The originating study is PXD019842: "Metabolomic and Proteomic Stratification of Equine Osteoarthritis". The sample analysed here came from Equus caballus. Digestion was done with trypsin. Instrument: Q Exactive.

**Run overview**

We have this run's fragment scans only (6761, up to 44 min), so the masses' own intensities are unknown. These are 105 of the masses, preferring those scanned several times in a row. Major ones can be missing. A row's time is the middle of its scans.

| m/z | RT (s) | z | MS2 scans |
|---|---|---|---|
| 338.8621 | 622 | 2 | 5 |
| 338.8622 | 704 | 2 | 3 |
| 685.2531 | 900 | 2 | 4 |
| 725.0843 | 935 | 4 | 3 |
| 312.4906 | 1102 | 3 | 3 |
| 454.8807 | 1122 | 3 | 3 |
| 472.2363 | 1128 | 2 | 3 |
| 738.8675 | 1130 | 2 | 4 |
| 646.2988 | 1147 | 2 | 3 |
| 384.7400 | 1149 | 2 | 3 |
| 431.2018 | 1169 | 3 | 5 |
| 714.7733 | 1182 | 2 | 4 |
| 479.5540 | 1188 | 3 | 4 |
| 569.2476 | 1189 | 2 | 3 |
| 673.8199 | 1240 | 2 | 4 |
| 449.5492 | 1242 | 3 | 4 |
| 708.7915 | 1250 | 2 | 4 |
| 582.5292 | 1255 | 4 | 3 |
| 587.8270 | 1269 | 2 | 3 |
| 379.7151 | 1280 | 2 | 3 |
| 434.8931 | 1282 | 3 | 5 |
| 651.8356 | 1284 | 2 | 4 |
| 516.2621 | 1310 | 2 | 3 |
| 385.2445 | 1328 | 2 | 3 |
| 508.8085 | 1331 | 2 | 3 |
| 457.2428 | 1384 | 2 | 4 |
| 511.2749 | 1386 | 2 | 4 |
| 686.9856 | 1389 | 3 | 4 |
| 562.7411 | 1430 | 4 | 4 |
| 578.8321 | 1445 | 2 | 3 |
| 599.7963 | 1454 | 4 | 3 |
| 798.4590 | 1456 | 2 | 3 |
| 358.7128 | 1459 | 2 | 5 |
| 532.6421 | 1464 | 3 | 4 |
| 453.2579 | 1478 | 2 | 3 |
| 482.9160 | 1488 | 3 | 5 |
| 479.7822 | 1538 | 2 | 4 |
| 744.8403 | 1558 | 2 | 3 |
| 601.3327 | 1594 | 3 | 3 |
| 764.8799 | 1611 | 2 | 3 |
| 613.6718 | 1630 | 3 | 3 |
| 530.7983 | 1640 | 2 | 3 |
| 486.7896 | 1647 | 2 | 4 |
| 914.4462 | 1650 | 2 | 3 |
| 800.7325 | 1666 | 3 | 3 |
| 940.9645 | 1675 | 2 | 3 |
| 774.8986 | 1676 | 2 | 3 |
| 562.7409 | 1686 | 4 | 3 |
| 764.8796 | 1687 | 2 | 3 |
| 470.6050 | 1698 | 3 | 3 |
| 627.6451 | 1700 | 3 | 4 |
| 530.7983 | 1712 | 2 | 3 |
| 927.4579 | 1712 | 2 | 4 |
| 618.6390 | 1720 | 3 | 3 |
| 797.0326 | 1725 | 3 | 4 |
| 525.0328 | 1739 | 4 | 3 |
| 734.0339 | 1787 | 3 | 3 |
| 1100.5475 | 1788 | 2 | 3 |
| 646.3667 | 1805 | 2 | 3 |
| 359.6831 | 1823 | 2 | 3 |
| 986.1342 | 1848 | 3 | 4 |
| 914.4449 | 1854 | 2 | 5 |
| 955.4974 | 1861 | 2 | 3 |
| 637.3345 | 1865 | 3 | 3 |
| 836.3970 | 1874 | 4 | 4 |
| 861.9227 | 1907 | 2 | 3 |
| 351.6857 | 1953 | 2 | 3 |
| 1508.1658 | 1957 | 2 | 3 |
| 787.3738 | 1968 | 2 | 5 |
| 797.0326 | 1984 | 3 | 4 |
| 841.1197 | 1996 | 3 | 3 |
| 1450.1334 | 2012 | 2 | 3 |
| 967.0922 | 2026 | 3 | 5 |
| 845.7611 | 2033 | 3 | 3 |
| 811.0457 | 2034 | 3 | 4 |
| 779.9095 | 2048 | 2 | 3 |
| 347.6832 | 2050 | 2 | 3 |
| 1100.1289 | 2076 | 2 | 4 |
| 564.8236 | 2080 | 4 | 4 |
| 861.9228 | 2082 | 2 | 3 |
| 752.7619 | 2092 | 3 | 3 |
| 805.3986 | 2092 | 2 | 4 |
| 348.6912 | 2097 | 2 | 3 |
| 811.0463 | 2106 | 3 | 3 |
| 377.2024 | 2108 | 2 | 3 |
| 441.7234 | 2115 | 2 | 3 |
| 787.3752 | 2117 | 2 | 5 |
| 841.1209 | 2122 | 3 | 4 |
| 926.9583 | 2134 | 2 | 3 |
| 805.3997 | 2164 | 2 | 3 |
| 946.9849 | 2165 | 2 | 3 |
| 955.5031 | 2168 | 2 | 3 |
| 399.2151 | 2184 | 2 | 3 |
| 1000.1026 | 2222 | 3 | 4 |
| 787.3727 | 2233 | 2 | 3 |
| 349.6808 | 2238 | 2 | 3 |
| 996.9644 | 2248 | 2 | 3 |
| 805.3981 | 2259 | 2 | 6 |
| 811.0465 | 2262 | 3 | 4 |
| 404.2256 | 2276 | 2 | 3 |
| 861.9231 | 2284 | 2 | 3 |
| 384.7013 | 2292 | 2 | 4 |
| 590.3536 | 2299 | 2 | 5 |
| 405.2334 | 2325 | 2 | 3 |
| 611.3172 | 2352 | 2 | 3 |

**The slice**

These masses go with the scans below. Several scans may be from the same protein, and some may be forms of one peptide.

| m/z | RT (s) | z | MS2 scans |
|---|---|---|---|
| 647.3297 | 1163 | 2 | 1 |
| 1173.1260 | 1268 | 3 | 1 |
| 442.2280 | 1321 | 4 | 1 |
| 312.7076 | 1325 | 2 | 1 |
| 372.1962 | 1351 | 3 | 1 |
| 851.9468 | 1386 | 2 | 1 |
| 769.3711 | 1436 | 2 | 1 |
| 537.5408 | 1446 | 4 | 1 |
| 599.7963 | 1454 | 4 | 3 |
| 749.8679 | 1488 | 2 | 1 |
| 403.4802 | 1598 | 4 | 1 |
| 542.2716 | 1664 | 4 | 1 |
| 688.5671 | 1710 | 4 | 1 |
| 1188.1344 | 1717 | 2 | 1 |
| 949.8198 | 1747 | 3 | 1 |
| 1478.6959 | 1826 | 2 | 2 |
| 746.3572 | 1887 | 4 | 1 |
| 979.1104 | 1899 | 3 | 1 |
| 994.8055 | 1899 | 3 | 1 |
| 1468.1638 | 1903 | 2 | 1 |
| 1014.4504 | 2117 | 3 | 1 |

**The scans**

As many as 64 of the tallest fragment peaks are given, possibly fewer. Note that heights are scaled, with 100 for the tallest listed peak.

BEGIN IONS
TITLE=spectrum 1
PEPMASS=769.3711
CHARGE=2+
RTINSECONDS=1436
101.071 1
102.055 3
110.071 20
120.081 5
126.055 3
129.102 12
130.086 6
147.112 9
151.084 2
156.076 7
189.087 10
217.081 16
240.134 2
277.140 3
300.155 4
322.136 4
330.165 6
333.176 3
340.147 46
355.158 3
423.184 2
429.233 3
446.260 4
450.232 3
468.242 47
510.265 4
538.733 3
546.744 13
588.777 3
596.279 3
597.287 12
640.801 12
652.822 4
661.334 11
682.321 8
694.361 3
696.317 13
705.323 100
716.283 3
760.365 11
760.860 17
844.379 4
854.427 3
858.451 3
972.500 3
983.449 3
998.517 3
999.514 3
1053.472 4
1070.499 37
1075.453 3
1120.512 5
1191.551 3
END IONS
Matches:
1) SEIAHRFNDLGEK, carrying a sodium ion in place of a proton (+21.982 Da) at an undetermined site, probability 0.90
From: Albumin (ALB, P35747)
Fragment matches: 102.055 is immonium E | 110.071 is immonium H | 120.081 is immonium F | 129.102 is y1-H2O | 130.086 is y1-NH3 | 147.112 is y1 | 189.087 is a2 | 217.081 is b2 | 322.136 is internal LGE(+21.98) | 330.165 is b3 | 355.158 is y3 | 450.232 is y4-H2O | 468.242 is y4 | 596.279 is y10-NH3(2+) | 652.822 is y11-NH3(2+) | 661.334 is y11(2+) | 694.361 is b6 | 696.317 is b12(2+) | 760.365 is prec-H2O(2+) | 760.860 is prec-NH3(2+) | 844.379 is y7 | 983.449 is y8-NH3 | 1053.472 is b9-NH3 | 1070.499 is b9 | 1120.512 is y9-NH3 | 1191.551 is y10-NH3

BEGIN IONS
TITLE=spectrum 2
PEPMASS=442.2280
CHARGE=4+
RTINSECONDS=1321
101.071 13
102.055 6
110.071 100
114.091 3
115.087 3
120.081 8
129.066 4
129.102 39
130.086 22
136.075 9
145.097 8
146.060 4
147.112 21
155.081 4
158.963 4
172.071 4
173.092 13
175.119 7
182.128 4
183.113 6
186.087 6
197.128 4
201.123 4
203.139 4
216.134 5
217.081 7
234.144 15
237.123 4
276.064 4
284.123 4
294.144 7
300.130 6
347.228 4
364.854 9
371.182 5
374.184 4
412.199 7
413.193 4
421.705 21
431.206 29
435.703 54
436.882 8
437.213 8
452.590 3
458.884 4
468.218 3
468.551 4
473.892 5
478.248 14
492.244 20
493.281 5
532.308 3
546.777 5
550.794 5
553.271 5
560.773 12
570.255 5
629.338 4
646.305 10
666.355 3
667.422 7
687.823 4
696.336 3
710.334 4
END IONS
Matches:
1) RC(+57.02)RNPGELHNGQISK, probability 0.99
From: Complement component 4 binding protein alpha (C4BPA, A0A3Q2HVB6)
Fragment matches: 101.071 is immonium Q | 102.055 is immonium E | 110.071 is immonium H | 129.102 is y1-H2O | 130.086 is y1-NH3 | 147.112 is y1 | 155.081 is internal PG | 172.071 is internal NG | 183.113 is internal IS-H2O | 186.087 is internal GQ | 201.123 is internal IS | 216.134 is y2-H2O | 234.144 is y2 | 237.123 is b3(2+) | 284.123 is internal PGE | 294.144 is b4(2+) | 300.130 is internal NGQ | 347.228 is y3 | 371.182 is b6(2+) | 374.184 is b9(3+) | 412.199 is b10(3+) | 431.206 is b11(3+) | 435.703 is b7(2+) | 437.213 is internal GELH | 473.892 is b12(3+) | 492.244 is b8(2+) | 532.308 is y5 | 560.773 is b9(2+) | 570.255 is b4-NH3 | 646.305 is b11(2+) | 710.334 is b12(2+)

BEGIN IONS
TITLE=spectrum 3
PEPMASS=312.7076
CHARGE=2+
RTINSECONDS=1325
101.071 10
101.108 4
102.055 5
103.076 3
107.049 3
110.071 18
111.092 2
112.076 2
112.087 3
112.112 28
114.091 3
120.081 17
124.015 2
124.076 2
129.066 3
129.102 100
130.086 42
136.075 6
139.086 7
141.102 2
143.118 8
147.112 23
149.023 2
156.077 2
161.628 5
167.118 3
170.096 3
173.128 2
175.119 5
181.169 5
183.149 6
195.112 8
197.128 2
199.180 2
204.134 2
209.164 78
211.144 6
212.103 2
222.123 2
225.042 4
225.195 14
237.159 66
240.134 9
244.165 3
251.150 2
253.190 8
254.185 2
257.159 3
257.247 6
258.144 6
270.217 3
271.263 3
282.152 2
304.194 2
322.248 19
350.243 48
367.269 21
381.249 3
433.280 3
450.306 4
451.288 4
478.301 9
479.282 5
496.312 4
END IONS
Matches: not identified

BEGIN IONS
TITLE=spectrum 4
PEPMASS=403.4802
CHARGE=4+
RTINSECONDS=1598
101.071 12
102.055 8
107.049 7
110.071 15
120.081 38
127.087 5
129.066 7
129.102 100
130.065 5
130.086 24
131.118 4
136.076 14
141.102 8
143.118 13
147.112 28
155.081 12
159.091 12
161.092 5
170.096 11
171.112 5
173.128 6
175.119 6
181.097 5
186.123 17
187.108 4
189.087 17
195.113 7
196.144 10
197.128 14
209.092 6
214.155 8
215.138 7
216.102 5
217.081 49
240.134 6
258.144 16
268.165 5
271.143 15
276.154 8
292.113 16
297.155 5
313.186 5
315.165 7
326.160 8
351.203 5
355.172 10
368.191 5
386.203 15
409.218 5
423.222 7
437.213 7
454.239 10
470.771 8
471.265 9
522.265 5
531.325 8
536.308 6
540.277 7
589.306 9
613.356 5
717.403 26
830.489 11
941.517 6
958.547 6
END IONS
Matches:
1) AGKEPGLQIWRVEK, probability 0.99
From: Gelsolin (GSN, Q28372)
Fragment matches: 101.071 is a2 | 102.055 is immonium E | 120.081 is b3-H2O(2+) | 129.066 is b2 | 129.102 is y1-H2O | 130.086 is y1-NH3 | 147.112 is y1 | 159.091 is immonium W | 240.134 is b3-NH3 | 258.144 is y2-H2O | 268.165 is internal PGL | 276.154 is y2 | 297.155 is internal GKE-H2O | 315.165 is internal GKE | 368.191 is b4-H2O | 386.203 is b4 | 470.771 is y7-H2O(2+) | 471.265 is y7-NH3(2+) | 522.265 is b6-H2O | 531.325 is y4 | 540.277 is b6 | 613.356 is y10(2+) | 717.403 is y5 | 830.489 is y6 | 941.517 is y7-NH3 | 958.547 is y7

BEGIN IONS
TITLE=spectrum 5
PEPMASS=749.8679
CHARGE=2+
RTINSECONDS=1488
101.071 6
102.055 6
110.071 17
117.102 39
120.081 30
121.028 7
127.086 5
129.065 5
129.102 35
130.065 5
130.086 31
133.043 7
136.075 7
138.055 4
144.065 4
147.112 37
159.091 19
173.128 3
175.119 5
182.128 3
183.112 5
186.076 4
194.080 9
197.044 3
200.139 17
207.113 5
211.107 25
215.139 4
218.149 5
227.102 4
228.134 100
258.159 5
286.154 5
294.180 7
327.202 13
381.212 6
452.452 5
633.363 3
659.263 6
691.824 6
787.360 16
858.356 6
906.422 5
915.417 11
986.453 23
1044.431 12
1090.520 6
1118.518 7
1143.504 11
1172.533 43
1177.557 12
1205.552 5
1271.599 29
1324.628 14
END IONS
Matches:
1) VQVWAQPTGESFK plus a sodium ion in place of a proton (+21.982 Da), site not determined, probability 0.90
From: Alpha-2-HS-glycoprotein (AHSG, A0A5F5Q0V8)
Fragment matches: 101.071 is immonium Q | 120.081 is immonium F | 129.102 is y1-H2O | 130.086 is y1-NH3 | 147.112 is y1 | 159.091 is immonium W | 200.139 is a2 | 211.107 is b2-NH3 | 228.134 is b2 | 258.159 is internal VW-CO | 286.154 is internal VW | 294.180 is y2 | 327.202 is b3 | 381.212 is y3 | 691.824 is y12-NH3(2+) | 787.360 is y7 | 915.417 is y8 | 986.453 is y9 | 1090.520 is a10 | 1118.518 is b10 | 1172.533 is y10 | 1177.557 is a11 | 1205.552 is b11 | 1271.599 is y11

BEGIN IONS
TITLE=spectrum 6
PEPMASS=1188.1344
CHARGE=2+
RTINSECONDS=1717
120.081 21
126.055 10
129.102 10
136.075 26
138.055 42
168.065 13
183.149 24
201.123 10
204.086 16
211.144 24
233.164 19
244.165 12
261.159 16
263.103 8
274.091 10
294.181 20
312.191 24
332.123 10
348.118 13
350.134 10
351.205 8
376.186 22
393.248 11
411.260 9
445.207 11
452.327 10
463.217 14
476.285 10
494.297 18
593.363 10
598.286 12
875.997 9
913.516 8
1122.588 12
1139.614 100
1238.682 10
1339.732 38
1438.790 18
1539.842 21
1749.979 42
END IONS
Matches:
1) LFDSYPITVTVPEVVSRNNPK, probability 0.99
From: Clusterin (CLU, Q29482)
Fragment matches: 120.081 is immonium F | 129.102 is y1-H2O | 136.075 is immonium Y | 183.149 is internal PI-CO | 201.123 is internal TV | 211.144 is internal PI | 233.164 is a2 | 244.165 is y2 | 261.159 is b2 | 263.103 is internal FD | 294.181 is internal PIT-H2O | 312.191 is internal PIT | 332.123 is internal FDS-H2O | 350.134 is internal FDS | 376.186 is b3 | 411.260 is internal PITV | 445.207 is b4-H2O | 463.217 is b4 | 913.516 is y8 | 1122.588 is y10-NH3 | 1139.614 is y10 | 1238.682 is y11 | 1339.732 is y12 | 1438.790 is y13 | 1539.842 is y14 | 1749.979 is y16

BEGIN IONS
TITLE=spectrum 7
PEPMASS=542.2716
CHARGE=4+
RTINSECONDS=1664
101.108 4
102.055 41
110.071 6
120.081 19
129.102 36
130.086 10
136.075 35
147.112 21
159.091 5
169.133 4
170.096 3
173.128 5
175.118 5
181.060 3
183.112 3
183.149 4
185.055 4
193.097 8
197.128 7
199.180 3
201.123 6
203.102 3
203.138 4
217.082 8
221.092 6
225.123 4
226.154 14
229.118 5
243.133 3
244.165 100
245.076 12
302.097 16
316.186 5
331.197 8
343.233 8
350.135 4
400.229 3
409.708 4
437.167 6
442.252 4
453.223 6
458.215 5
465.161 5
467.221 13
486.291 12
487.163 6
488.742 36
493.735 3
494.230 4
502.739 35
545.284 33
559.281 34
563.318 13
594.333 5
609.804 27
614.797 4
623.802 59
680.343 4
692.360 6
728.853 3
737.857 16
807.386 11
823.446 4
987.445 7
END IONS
Matches:
1) ERRPC(+57.02)FSALELDEGYVPK, probability 0.99
From: Albumin (ALB, P35747)
Fragment matches: 101.108 is immonium K | 102.055 is a1 | 120.081 is immonium F | 129.102 is y1-H2O | 130.086 is y1-NH3 | 136.075 is immonium Y | 147.112 is y1 | 169.133 is internal VP-CO | 193.097 is internal GY-CO | 197.128 is internal VP | 201.123 is internal LD-CO | 217.082 is internal DE-CO | 221.092 is internal GY | 225.123 is internal LE-H2O | 226.154 is y2-H2O | 229.118 is internal LD | 243.133 is internal LE | 244.165 is y2 | 245.076 is internal DE | 302.097 is internal DEG | 343.233 is y3 | 350.135 is internal EGY | 442.252 is b3 | 458.215 is b7-H2O(2+) | 465.161 is internal DEGY | 467.221 is b7(2+) | 493.735 is b8-H2O(2+) | 494.230 is b8-NH3(2+) | 502.739 is b8(2+) | 559.281 is b9(2+) | 563.318 is y5 | 614.797 is b10-H2O(2+) | 623.802 is b10(2+) | 680.343 is b11(2+) | 692.360 is y6 | 728.853 is b12-H2O(2+) | 737.857 is b12(2+) | 807.386 is y7 | 987.445 is b8-NH3

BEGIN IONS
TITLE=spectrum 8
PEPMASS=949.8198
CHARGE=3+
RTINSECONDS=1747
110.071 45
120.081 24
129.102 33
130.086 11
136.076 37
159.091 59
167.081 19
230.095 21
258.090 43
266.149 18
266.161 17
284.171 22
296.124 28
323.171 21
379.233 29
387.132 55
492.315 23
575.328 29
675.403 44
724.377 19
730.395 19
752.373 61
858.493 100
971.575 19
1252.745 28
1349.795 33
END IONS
Matches:
1) WSSPPQC(+57.02)VGIPC(+57.02)EPPALIPHGVLAHK, probability 0.60
From: Complement factor H (CFH, F7E3H8), if the peptide is right
Fragment matches: 110.071 is immonium H | 129.102 is y1-H2O | 130.086 is y1-NH3 | 159.091 is immonium W | 230.095 is internal PC(+57.02)-CO | 258.090 is internal PC(+57.02) | 266.149 is internal PPA | 266.161 is y2-H2O | 284.171 is y2 | 323.171 is internal PPQ | 379.233 is internal PPAL | 387.132 is internal PC(+57.02)E | 492.315 is internal PPALI | 575.328 is internal PHGVLA | 675.403 is y13(2+) | 858.493 is y8 | 971.575 is y9 | 1252.745 is y12 | 1349.795 is y13

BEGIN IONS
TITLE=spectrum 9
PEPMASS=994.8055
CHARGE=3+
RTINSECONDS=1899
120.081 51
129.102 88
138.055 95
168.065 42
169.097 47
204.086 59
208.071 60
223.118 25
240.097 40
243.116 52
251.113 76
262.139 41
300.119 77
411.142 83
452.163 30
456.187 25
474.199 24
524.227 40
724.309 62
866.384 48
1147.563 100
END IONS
Matches:
1) (+26.02)-SHC(+57.02)IAEVKEDDLPSDLPALAADFAEDK, probability 0.40
From: Albumin (ALB, P35747), if the peptide is right
Fragment matches: 120.081 is immonium F | 129.102 is y1-H2O | 169.097 is internal PA | 223.118 is a2 | 251.113 is b2 | 262.139 is y2 | 300.119 is internal PSD | 411.142 is b3 | 474.199 is internal C(+57.02)IAE | 524.227 is b4 | 724.309 is b6 | 866.384 is y8 | 1147.563 is y11

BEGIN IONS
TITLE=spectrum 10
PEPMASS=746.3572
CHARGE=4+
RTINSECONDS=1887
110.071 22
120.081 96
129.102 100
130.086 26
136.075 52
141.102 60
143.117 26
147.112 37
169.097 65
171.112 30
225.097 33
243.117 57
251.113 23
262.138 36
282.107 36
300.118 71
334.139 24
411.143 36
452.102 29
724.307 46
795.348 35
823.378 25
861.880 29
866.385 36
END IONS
Matches:
1) (+26.02)-SHC(+57.02)IAEVKEDDLPSDLPALAADFAEDK, probability 0.35
From: Albumin (ALB, P35747), if the peptide is right
Fragment matches: 110.071 is immonium H | 120.081 is immonium F | 129.102 is y1-H2O | 130.086 is y1-NH3 | 141.102 is internal PA-CO | 147.112 is y1 | 169.097 is internal PA | 251.113 is b2 | 262.138 is y2 | 282.107 is internal PSD-H2O | 300.118 is internal PSD | 334.139 is internal ADF | 411.143 is b3 | 724.307 is b6 | 795.348 is y7 | 823.378 is b7 | 861.880 is b15(2+) | 866.385 is y8

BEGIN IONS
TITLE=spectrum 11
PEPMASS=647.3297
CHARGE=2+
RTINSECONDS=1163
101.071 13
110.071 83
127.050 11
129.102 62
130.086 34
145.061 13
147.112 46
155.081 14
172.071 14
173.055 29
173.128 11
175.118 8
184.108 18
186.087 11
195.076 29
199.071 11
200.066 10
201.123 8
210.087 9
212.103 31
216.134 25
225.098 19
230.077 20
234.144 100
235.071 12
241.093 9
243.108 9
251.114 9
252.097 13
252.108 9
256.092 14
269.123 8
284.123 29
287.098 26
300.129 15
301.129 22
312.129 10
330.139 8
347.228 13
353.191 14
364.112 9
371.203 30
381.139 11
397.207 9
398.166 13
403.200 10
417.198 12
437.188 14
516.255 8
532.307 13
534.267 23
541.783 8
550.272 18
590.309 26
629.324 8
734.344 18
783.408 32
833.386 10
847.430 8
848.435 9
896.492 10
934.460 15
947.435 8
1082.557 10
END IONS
Compared with scan 2, the neutral mass is about 472.24 Da lighter. The peaks in common include that scan's y1, y2, y3 and y5.
Matches:
1) NPGELHNGQISK, probability 0.99
From: Complement component 4 binding protein alpha (C4BPA, A0A3Q2HVB6)
Fragment matches: 101.071 is immonium Q | 110.071 is immonium H | 129.102 is y1-H2O | 130.086 is y1-NH3 | 147.112 is y1 | 155.081 is internal PG | 172.071 is internal NG | 173.128 is internal IS-CO | 184.108 is a2 | 186.087 is internal GQ | 195.076 is b2-NH3 | 201.123 is internal IS | 212.103 is b2 | 216.134 is y2-H2O | 234.144 is y2 | 251.114 is b3-H2O | 252.097 is b3-NH3 | 252.108 is internal HN | 269.123 is b3 | 284.123 is internal PGE | 300.129 is internal NGQ | 347.228 is y3 | 381.139 is b4-NH3 | 397.207 is internal PGEL | 398.166 is b4 | 437.188 is internal HNGQ | 532.307 is y5 | 541.783 is y10(2+) | 590.309 is y11(2+) | 629.324 is y6-NH3 | 783.408 is y7 | 896.492 is y8 | 947.435 is b9 | 1082.557 is y10
Probable co-eluting peptide: DGGGASLAEYHSK (2+), giving 173.055 is b2 | 230.077 is b3 | 287.098 is b4 | 371.203 is y3 | 534.267 is y4 | 734.344 is y6 | 847.430 is y7 | 934.460 is y8

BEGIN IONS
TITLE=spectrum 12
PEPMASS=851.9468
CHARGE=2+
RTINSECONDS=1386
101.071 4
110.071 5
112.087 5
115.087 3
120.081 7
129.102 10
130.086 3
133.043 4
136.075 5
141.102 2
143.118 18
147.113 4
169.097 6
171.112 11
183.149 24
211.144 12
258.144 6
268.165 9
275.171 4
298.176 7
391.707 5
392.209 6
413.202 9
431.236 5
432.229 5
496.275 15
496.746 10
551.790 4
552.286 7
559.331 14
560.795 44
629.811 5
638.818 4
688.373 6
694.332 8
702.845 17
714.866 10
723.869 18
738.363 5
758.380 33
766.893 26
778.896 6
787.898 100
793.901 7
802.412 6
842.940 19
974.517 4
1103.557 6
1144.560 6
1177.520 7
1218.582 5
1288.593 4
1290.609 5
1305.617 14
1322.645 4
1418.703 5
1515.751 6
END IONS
Matches:
1) VAPLSDEFREGARQK, probability 0.99
From: Apolipoprotein A-I (APOA1, A0A3Q2KK07)
Fragment matches: 101.071 is immonium Q | 112.087 is immonium R-NH3 | 120.081 is immonium F | 129.102 is y1-H2O | 130.086 is y1-NH3 | 141.102 is internal AP-CO | 143.118 is a2 | 147.113 is y1 | 169.097 is internal AP | 171.112 is b2 | 183.149 is internal PL-CO | 211.144 is internal PL | 258.144 is y2-NH3 | 268.165 is b3 | 275.171 is y2 | 298.176 is internal PLS | 413.202 is internal PLSD | 496.275 is y8(2+) | 551.790 is y9-H2O(2+) | 552.286 is y9-NH3(2+) | 559.331 is y5 | 560.795 is y9(2+) | 688.373 is y6 | 714.866 is b13(2+) | 758.380 is y13-NH3(2+) | 766.893 is y13(2+) | 778.896 is b14(2+) | 793.901 is y14-NH3(2+) | 802.412 is y14(2+) | 842.940 is prec-H2O(2+) | 974.517 is y8-NH3 | 1103.557 is y9-NH3 | 1144.560 is b10 | 1218.582 is y10-NH3 | 1305.617 is y11-NH3 | 1322.645 is y11 | 1418.703 is y12-NH3 | 1515.751 is y13-NH3

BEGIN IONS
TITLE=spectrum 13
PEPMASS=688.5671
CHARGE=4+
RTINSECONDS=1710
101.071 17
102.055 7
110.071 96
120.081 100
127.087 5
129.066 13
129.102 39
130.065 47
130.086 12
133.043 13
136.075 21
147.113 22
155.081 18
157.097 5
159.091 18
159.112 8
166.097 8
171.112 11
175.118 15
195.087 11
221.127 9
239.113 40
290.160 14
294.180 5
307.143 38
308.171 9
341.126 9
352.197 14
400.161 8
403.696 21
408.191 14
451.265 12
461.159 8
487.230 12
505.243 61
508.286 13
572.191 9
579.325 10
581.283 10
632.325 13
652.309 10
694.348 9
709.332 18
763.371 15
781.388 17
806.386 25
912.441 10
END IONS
Matches:
1) HTIVGADSVQC(+57.02)YHFGWSPGFPTC(+57.02)K, probability 0.99
From: Complement factor H (CFH, F7E3H8)
Fragment matches: 101.071 is immonium Q | 110.071 is immonium H | 120.081 is immonium F | 127.087 is internal PG-CO | 129.066 is internal GA | 129.102 is y1-H2O | 130.086 is y1-NH3 | 133.043 is immonium C(cam) | 136.075 is immonium Y | 147.113 is y1 | 155.081 is internal PG | 157.097 is internal VG | 159.091 is immonium W | 239.113 is b2 | 307.143 is y2 | 352.197 is b3 | 403.696 is y7(2+) | 408.191 is y3 | 451.265 is b4 | 461.159 is internal C(+57.02)YH | 487.230 is y4-H2O | 505.243 is y4 | 508.286 is b5 | 579.325 is b6 | 652.309 is y5 | 694.348 is b7 | 709.332 is y6 | 763.371 is b8-H2O | 781.388 is b8 | 806.386 is y7

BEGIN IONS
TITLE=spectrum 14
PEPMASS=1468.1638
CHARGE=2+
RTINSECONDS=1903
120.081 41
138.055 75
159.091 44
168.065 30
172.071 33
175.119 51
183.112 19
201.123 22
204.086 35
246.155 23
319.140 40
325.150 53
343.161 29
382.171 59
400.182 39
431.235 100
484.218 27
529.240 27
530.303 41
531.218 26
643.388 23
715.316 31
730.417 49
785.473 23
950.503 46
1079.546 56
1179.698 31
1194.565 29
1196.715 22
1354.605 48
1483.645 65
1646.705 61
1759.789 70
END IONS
Matches:
1) EVNGFWTNEVLYEC(+57.02)DEGYSLVGQAR, probability 0.99
From: Complement component 4 binding protein alpha (C4BPA, A0A3Q2HVB6)
Fragment matches: 120.081 is immonium F | 159.091 is immonium W | 172.071 is internal NG | 175.119 is y1 | 201.123 is a2 | 246.155 is y2 | 319.140 is internal NGF | 325.150 is b3-H2O | 343.161 is b3 | 382.171 is b4-H2O | 400.182 is b4 | 431.235 is y4 | 529.240 is b5-H2O | 530.303 is y5 | 531.218 is internal WTNE | 643.388 is y6 | 715.316 is b6-H2O | 730.417 is y7 | 950.503 is y9 | 1079.546 is y10 | 1194.565 is y11 | 1354.605 is y12 | 1483.645 is y13 | 1646.705 is y14 | 1759.789 is y15

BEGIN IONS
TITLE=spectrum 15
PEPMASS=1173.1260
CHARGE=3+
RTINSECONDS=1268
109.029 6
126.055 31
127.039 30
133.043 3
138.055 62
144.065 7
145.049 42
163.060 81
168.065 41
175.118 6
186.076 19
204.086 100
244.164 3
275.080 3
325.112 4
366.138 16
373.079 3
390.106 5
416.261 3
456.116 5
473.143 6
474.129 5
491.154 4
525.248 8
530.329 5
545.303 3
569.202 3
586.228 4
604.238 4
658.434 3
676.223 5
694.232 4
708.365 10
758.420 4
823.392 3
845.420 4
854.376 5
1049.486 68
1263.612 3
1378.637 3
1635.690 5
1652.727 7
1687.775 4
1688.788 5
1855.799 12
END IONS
Matches:
1) C(+57.02)N(+1864.63)DTIPEDYEIQR, probability 0.90
From: Cartilage oligomeric matrix protein (COMP, F6U3D3)
Fragment matches: 133.043 is a1 | 138.055 is HexNAc fragment | 144.065 is HexNAc fragment | 168.065 is HexNAc-2H2O | 175.118 is y1 | 186.076 is HexNAc-H2O | 204.086 is HexNAc | 275.080 is b2 | 366.138 is HexHexNAc | 373.079 is b3-NH3 | 390.106 is b3 | 416.261 is y3 | 473.143 is b4-H2O | 474.129 is b4-NH3 | 491.154 is b4 | 525.248 is y8(2+) | 545.303 is y4 | 586.228 is b5-H2O | 604.238 is b5 | 708.365 is y5 | 823.392 is y6 | 1049.486 is y8 | 1263.612 is y10 | 1378.637 is y11 | 1652.727 is Y0 | 1855.799 is Y1

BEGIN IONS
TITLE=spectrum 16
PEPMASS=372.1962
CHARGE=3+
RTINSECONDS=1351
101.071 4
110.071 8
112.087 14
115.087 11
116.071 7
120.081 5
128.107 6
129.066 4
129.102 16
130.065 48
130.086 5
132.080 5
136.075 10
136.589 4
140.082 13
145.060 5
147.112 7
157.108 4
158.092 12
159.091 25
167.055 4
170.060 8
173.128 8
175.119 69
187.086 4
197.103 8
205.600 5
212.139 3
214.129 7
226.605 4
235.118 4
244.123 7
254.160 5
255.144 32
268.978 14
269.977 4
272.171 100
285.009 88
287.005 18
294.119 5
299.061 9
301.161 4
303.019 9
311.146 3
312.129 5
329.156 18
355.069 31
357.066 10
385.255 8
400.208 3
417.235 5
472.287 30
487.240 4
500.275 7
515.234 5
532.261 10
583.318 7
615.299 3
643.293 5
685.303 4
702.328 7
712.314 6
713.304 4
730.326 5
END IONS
Matches:
1) DGRWQSIPR, probability 0.99
From: Complement factor H (CFH, F7E3H8)
Fragment matches: 101.071 is immonium Q | 112.087 is immonium R-NH3 | 136.589 is y2(2+) | 145.060 is a2 | 157.108 is y1-H2O | 158.092 is y1-NH3 | 159.091 is immonium W | 175.119 is y1 | 214.129 is internal GR | 254.160 is y2-H2O | 255.144 is y2-NH3 | 272.171 is y2 | 301.161 is a3 | 311.146 is b3-H2O | 312.129 is b3-NH3 | 329.156 is b3 | 385.255 is y3 | 400.208 is internal GRW | 472.287 is y4 | 487.240 is a4 | 500.275 is y8(2+) | 515.234 is b4 | 583.318 is y5-NH3 | 615.299 is a5 | 643.293 is b5 | 702.328 is a6 | 712.314 is b6-H2O | 713.304 is b6-NH3 | 730.326 is b6

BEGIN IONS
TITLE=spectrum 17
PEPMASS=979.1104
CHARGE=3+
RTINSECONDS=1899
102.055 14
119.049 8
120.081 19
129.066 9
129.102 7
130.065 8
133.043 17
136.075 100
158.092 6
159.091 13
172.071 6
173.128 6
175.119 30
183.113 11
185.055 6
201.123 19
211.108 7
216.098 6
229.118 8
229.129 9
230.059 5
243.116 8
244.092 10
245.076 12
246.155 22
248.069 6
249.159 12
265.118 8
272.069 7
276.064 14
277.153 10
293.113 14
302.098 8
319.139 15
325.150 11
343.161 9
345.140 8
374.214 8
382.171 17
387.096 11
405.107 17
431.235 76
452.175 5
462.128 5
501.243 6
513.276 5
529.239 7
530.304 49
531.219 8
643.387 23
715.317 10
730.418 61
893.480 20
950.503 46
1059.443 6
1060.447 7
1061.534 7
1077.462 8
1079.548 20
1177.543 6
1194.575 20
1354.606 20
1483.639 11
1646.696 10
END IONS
The same neutral mass as scan 14, in a different charge state and at about the same time. Shared peaks include scan 14's y6, y7, y9, y10, y11, y12, y13 and y14.
Matches:
1) EVNGFWTNEVLYEC(+57.02)DEGYSLVGQAR, probability 0.99
From: Complement component 4 binding protein alpha (C4BPA, A0A3Q2HVB6)
Fragment matches: 102.055 is a1 | 120.081 is immonium F | 133.043 is immonium C(cam) | 136.075 is immonium Y | 158.092 is y1-NH3 | 159.091 is immonium W | 172.071 is internal NG | 175.119 is y1 | 201.123 is a2 | 211.108 is b2-H2O | 216.098 is internal TN | 229.118 is b2 | 229.129 is y2-NH3 | 244.092 is internal NE | 245.076 is internal DE | 246.155 is y2 | 248.069 is internal C(+57.02)D-CO | 249.159 is internal LY-CO | 265.118 is internal YE-CO | 276.064 is internal C(+57.02)D | 277.153 is internal LY | 293.113 is internal YE | 302.098 is internal DEG | 319.139 is internal NGF | 325.150 is b3-H2O | 343.161 is b3 | 345.140 is internal TNE | 374.214 is y3 | 382.171 is b4-H2O | 387.096 is internal EC(+57.02)D-H2O | 405.107 is internal EC(+57.02)D | 431.235 is y4 | 462.128 is internal C(+57.02)DEG | 513.276 is y5-NH3 | 529.239 is b5-H2O | 530.304 is y5 | 531.219 is internal WTNE | 643.387 is y6 | 715.317 is b6-H2O | 730.418 is y7 | 893.480 is y8 | 950.503 is y9 | 1059.443 is b9-H2O | 1060.447 is b9-H2O 13C | 1061.534 is y10-H2O | 1077.462 is b9 | 1079.548 is y10 | 1177.543 is y11-NH3 | 1194.575 is y11 | 1354.606 is y12 | 1483.639 is y13 | 1646.696 is y14

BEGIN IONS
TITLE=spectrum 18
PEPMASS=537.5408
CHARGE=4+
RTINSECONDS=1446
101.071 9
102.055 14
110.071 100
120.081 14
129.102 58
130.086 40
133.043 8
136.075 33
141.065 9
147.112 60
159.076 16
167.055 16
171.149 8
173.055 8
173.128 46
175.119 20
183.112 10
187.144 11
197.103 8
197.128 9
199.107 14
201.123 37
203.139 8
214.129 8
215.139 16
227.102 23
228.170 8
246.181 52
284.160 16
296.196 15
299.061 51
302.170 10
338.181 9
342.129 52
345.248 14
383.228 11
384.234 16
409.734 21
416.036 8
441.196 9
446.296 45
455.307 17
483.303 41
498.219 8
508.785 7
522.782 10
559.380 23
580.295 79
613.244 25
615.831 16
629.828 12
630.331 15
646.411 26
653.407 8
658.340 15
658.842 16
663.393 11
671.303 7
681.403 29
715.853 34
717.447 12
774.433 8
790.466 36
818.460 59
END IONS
Matches:
1) GRVAVPTHPEDVGDASLTVVK, probability 0.99
From: Versican core protein (VCAN, A0A5F5PVK6)
Fragment matches: 102.055 is immonium E | 110.071 is immonium H | 129.102 is y1-H2O | 130.086 is y1-NH3 | 141.065 is internal AS-H2O | 147.112 is y1 | 159.076 is internal AS | 173.055 is internal GD | 173.128 is y3(2+) | 183.112 is internal SL-H2O | 197.103 is b2-NH3 | 197.128 is internal VP | 199.107 is internal PT | 201.123 is internal SL | 214.129 is b2 | 215.139 is y4-NH3(2+) | 227.102 is internal PE | 228.170 is y2-H2O | 246.181 is y2 | 284.160 is internal SLT-H2O | 302.170 is internal SLT | 342.129 is internal PED | 345.248 is y3 | 384.234 is b4 | 409.734 is b8(2+) | 441.196 is internal PEDV | 446.296 is y4 | 455.307 is a5 | 483.303 is b5 | 498.219 is internal PEDVG | 522.782 is b10(2+) | 559.380 is y5 | 580.295 is b11(2+) | 613.244 is internal PEDVGD | 629.828 is b12(2+) | 630.331 is b12(2+) 13C | 646.411 is y6 | 653.407 is a7 | 658.340 is b13(2+) | 658.842 is b13(2+) 13C | 663.393 is b7-H2O | 681.403 is b7 | 715.853 is b14(2+) | 717.447 is y7 | 790.466 is a8 | 818.460 is b8

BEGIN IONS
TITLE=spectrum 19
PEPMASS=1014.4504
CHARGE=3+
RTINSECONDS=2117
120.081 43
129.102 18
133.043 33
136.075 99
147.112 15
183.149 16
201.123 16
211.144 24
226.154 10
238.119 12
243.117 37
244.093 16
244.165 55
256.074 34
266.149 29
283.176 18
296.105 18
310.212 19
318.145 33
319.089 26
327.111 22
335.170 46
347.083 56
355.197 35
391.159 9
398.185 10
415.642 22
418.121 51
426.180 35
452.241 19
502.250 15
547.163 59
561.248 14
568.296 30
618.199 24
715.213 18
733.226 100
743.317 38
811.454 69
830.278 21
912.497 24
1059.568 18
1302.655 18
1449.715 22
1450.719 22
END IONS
Matches:
1) (+26.02)-C(+57.02)C(+57.02)AEADPPAC(+57.02)YATVFDQFTPLVEEPK, probability 0.90
From: a variant or close relative of Albumin (ALB, P35747)
Fragment matches: 120.081 is immonium F | 129.102 is y1-H2O | 133.043 is immonium C(cam) | 136.075 is immonium Y | 147.112 is y1 | 183.149 is internal PL-CO | 201.123 is internal TV | 211.144 is internal PL | 226.154 is y2-H2O | 243.117 is y4-NH3(2+) | 244.093 is internal DQ | 244.165 is y2 | 266.149 is internal PPA | 310.212 is internal PLV | 319.089 is a2 | 347.083 is b2 | 355.197 is y3-H2O | 391.159 is internal FDQ | 418.121 is b3 | 426.180 is internal PPAC(+57.02) | 502.250 is y4 | 547.163 is b4 | 568.296 is internal PLVEE | 618.199 is b5 | 715.213 is b6-H2O | 733.226 is b6 | 811.454 is y7 | 830.278 is b7 | 912.497 is y8 | 1059.568 is y9 | 1302.655 is y11 | 1449.715 is y12 | 1450.719 is y12 13C

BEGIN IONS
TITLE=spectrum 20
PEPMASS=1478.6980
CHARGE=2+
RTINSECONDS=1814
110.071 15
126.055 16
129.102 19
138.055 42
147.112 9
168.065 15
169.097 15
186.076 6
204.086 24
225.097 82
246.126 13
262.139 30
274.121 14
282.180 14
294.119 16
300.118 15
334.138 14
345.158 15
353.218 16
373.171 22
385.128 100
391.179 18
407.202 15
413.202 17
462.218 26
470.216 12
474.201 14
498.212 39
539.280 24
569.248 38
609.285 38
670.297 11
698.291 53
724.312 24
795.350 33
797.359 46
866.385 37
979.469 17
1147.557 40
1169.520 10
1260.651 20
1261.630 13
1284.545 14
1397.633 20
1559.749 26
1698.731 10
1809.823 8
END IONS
Matches:
1) SHC(+57.02)IAEVKEDDLPSDLPALAADFAEDK, probability 0.99
From: Albumin (ALB, P35747)
Fragment matches: 110.071 is immonium H | 129.102 is y1-H2O | 147.112 is y1 | 169.097 is internal PA | 225.097 is b2 | 246.126 is internal C(+57.02)I-CO | 262.139 is y2 | 274.121 is internal C(+57.02)I | 282.180 is internal LPA | 300.118 is internal PSD | 334.138 is internal ADF | 345.158 is internal C(+57.02)IA | 353.218 is internal PALA | 373.171 is y3-H2O | 385.128 is b3 | 391.179 is y3 | 413.202 is internal DLPS | 462.218 is y4 | 470.216 is a4 | 474.201 is internal C(+57.02)IAE | 498.212 is b4 | 539.280 is internal PALAAD | 569.248 is b5 | 609.285 is y5 | 670.297 is a6 | 698.291 is b6 | 724.312 is y6 | 795.350 is y7 | 797.359 is b7 | 866.385 is y8 | 979.469 is y9 | 1147.557 is y11 | 1169.520 is b10 | 1260.651 is y12 | 1284.545 is b11 | 1397.633 is b12 | 1559.749 is y15 | 1809.823 is b16

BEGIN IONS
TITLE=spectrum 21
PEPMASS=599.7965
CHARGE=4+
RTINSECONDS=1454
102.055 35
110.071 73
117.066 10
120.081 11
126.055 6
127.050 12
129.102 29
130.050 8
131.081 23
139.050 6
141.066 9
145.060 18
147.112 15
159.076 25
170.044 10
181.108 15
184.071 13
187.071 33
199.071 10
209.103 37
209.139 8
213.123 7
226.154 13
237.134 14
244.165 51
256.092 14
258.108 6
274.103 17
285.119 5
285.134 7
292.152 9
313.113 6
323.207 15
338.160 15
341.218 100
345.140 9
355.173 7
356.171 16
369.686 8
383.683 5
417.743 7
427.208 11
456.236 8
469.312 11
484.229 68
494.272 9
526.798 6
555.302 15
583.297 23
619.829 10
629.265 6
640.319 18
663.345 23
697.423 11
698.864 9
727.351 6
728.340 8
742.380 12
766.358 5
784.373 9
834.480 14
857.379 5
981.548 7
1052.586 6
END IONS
Matches:
1) HAFAGVGSGESASGEAFHVEKPPK, probability 0.99
From: Alpha-2-HS-glycoprotein (AHSG, A0A5F5Q0V8)
Fragment matches: 102.055 is immonium E | 110.071 is immonium H | 117.066 is internal GS-CO | 120.081 is immonium F | 127.050 is internal GS-H2O | 129.102 is y1-H2O | 131.081 is internal SA-CO | 141.066 is internal SA-H2O | 145.060 is internal GS | 147.112 is y1 | 159.076 is internal SA | 181.108 is a2 | 187.071 is internal GE | 209.103 is b2 | 209.139 is internal HV-CO | 226.154 is y2-H2O | 237.134 is internal HV | 244.165 is y2 | 256.092 is internal SGE-H2O | 258.108 is internal GEA | 274.103 is internal SGE | 285.134 is internal FH | 292.152 is b6(2+) | 323.207 is y3-H2O | 338.160 is b3-H2O | 341.218 is y3 | 345.140 is internal GESA | 355.173 is b8-H2O(2+) | 356.171 is b3 | 383.683 is b9-H2O(2+) | 417.743 is y7(2+) | 427.208 is b4 | 456.236 is a5 | 469.312 is y4 | 484.229 is b5 | 494.272 is internal HVEK | 526.798 is y9(2+) | 555.302 is a6 | 583.297 is b6 | 619.829 is y11(2+) | 640.319 is b7 | 663.345 is y12(2+) | 697.423 is y6 | 698.864 is y13(2+) | 727.351 is b8 | 742.380 is y14(2+) | 766.358 is b9-H2O | 784.373 is b9 | 834.480 is y7 | 981.548 is y8 | 1052.586 is y9

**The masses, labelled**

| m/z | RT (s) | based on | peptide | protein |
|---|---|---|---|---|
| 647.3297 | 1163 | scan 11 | NPGELHNGQISK | C4BPA |
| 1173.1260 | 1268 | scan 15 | C(+57.02)N(+1864.63)DTIPEDYEIQR | COMP |
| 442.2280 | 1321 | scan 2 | RC(+57.02)RNPGELHNGQISK | C4BPA |
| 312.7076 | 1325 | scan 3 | unassigned | - |
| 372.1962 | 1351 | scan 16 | DGRWQSIPR | CFH |
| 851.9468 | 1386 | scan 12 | VAPLSDEFREGARQK | APOA1 |
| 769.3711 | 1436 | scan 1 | SEIAHRFNDLGEK with a sodium ion in place of a proton (+21.982 Da) (unlocalised) | ALB |
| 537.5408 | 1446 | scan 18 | GRVAVPTHPEDVGDASLTVVK | VCAN |
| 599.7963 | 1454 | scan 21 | HAFAGVGSGESASGEAFHVEKPPK | AHSG |
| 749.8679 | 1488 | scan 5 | VQVWAQPTGESFK with a sodium ion in place of a proton (+21.982 Da); the site is not settled | AHSG |
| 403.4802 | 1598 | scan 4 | AGKEPGLQIWRVEK | GSN |
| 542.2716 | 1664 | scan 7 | ERRPC(+57.02)FSALELDEGYVPK | ALB |
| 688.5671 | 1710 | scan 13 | HTIVGADSVQC(+57.02)YHFGWSPGFPTC(+57.02)K | CFH |
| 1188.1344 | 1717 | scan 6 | LFDSYPITVTVPEVVSRNNPK | CLU |
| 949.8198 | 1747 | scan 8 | WSSPPQC(+57.02)VGIPC(+57.02)EPPALIPHGVLAHK (uncertain) | CFH, if the peptide is right |
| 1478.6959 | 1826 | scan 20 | SHC(+57.02)IAEVKEDDLPSDLPALAADFAEDK | ALB |
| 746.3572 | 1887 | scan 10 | (+26.02)-SHC(+57.02)IAEVKEDDLPSDLPALAADFAEDK (only a guess) | ALB, if the peptide is right |
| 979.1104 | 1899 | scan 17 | EVNGFWTNEVLYEC(+57.02)DEGYSLVGQAR | C4BPA |
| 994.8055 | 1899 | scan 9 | (+26.02)-SHC(+57.02)IAEVKEDDLPSDLPALAADFAEDK (only a guess) | ALB, if the peptide is right |
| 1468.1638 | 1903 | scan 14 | EVNGFWTNEVLYEC(+57.02)DEGYSLVGQAR | C4BPA |
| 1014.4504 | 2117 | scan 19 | (+26.02)-C(+57.02)C(+57.02)AEADPPAC(+57.02)YATVFDQFTPLVEEPK | a variant or close relative of ALB |

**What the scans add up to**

- Scans 1, 7, 19 and 20: 4 peptides of Albumin (ALB, P35747) or of its close relatives. Scans 9 and 10 may belong here too.
- Scans 2, 11, 14 and 17: 3 peptides of Complement component 4 binding protein alpha (C4BPA, A0A3Q2HVB6). These scans cover residues 230-244 and 558-582 of its 714 residues.
- Scans 5 and 21: 2 peptides of Alpha-2-HS-glycoprotein (AHSG, A0A5F5Q0V8). These scans cover residues 66-78 and 314-337 of its 363 residues.
- Scans 13 and 16: 2 peptides of Complement factor H (CFH, F7E3H8). These scans cover residues 609-632 and 861-869 of its 1192 residues. Scan 8 may belong here too.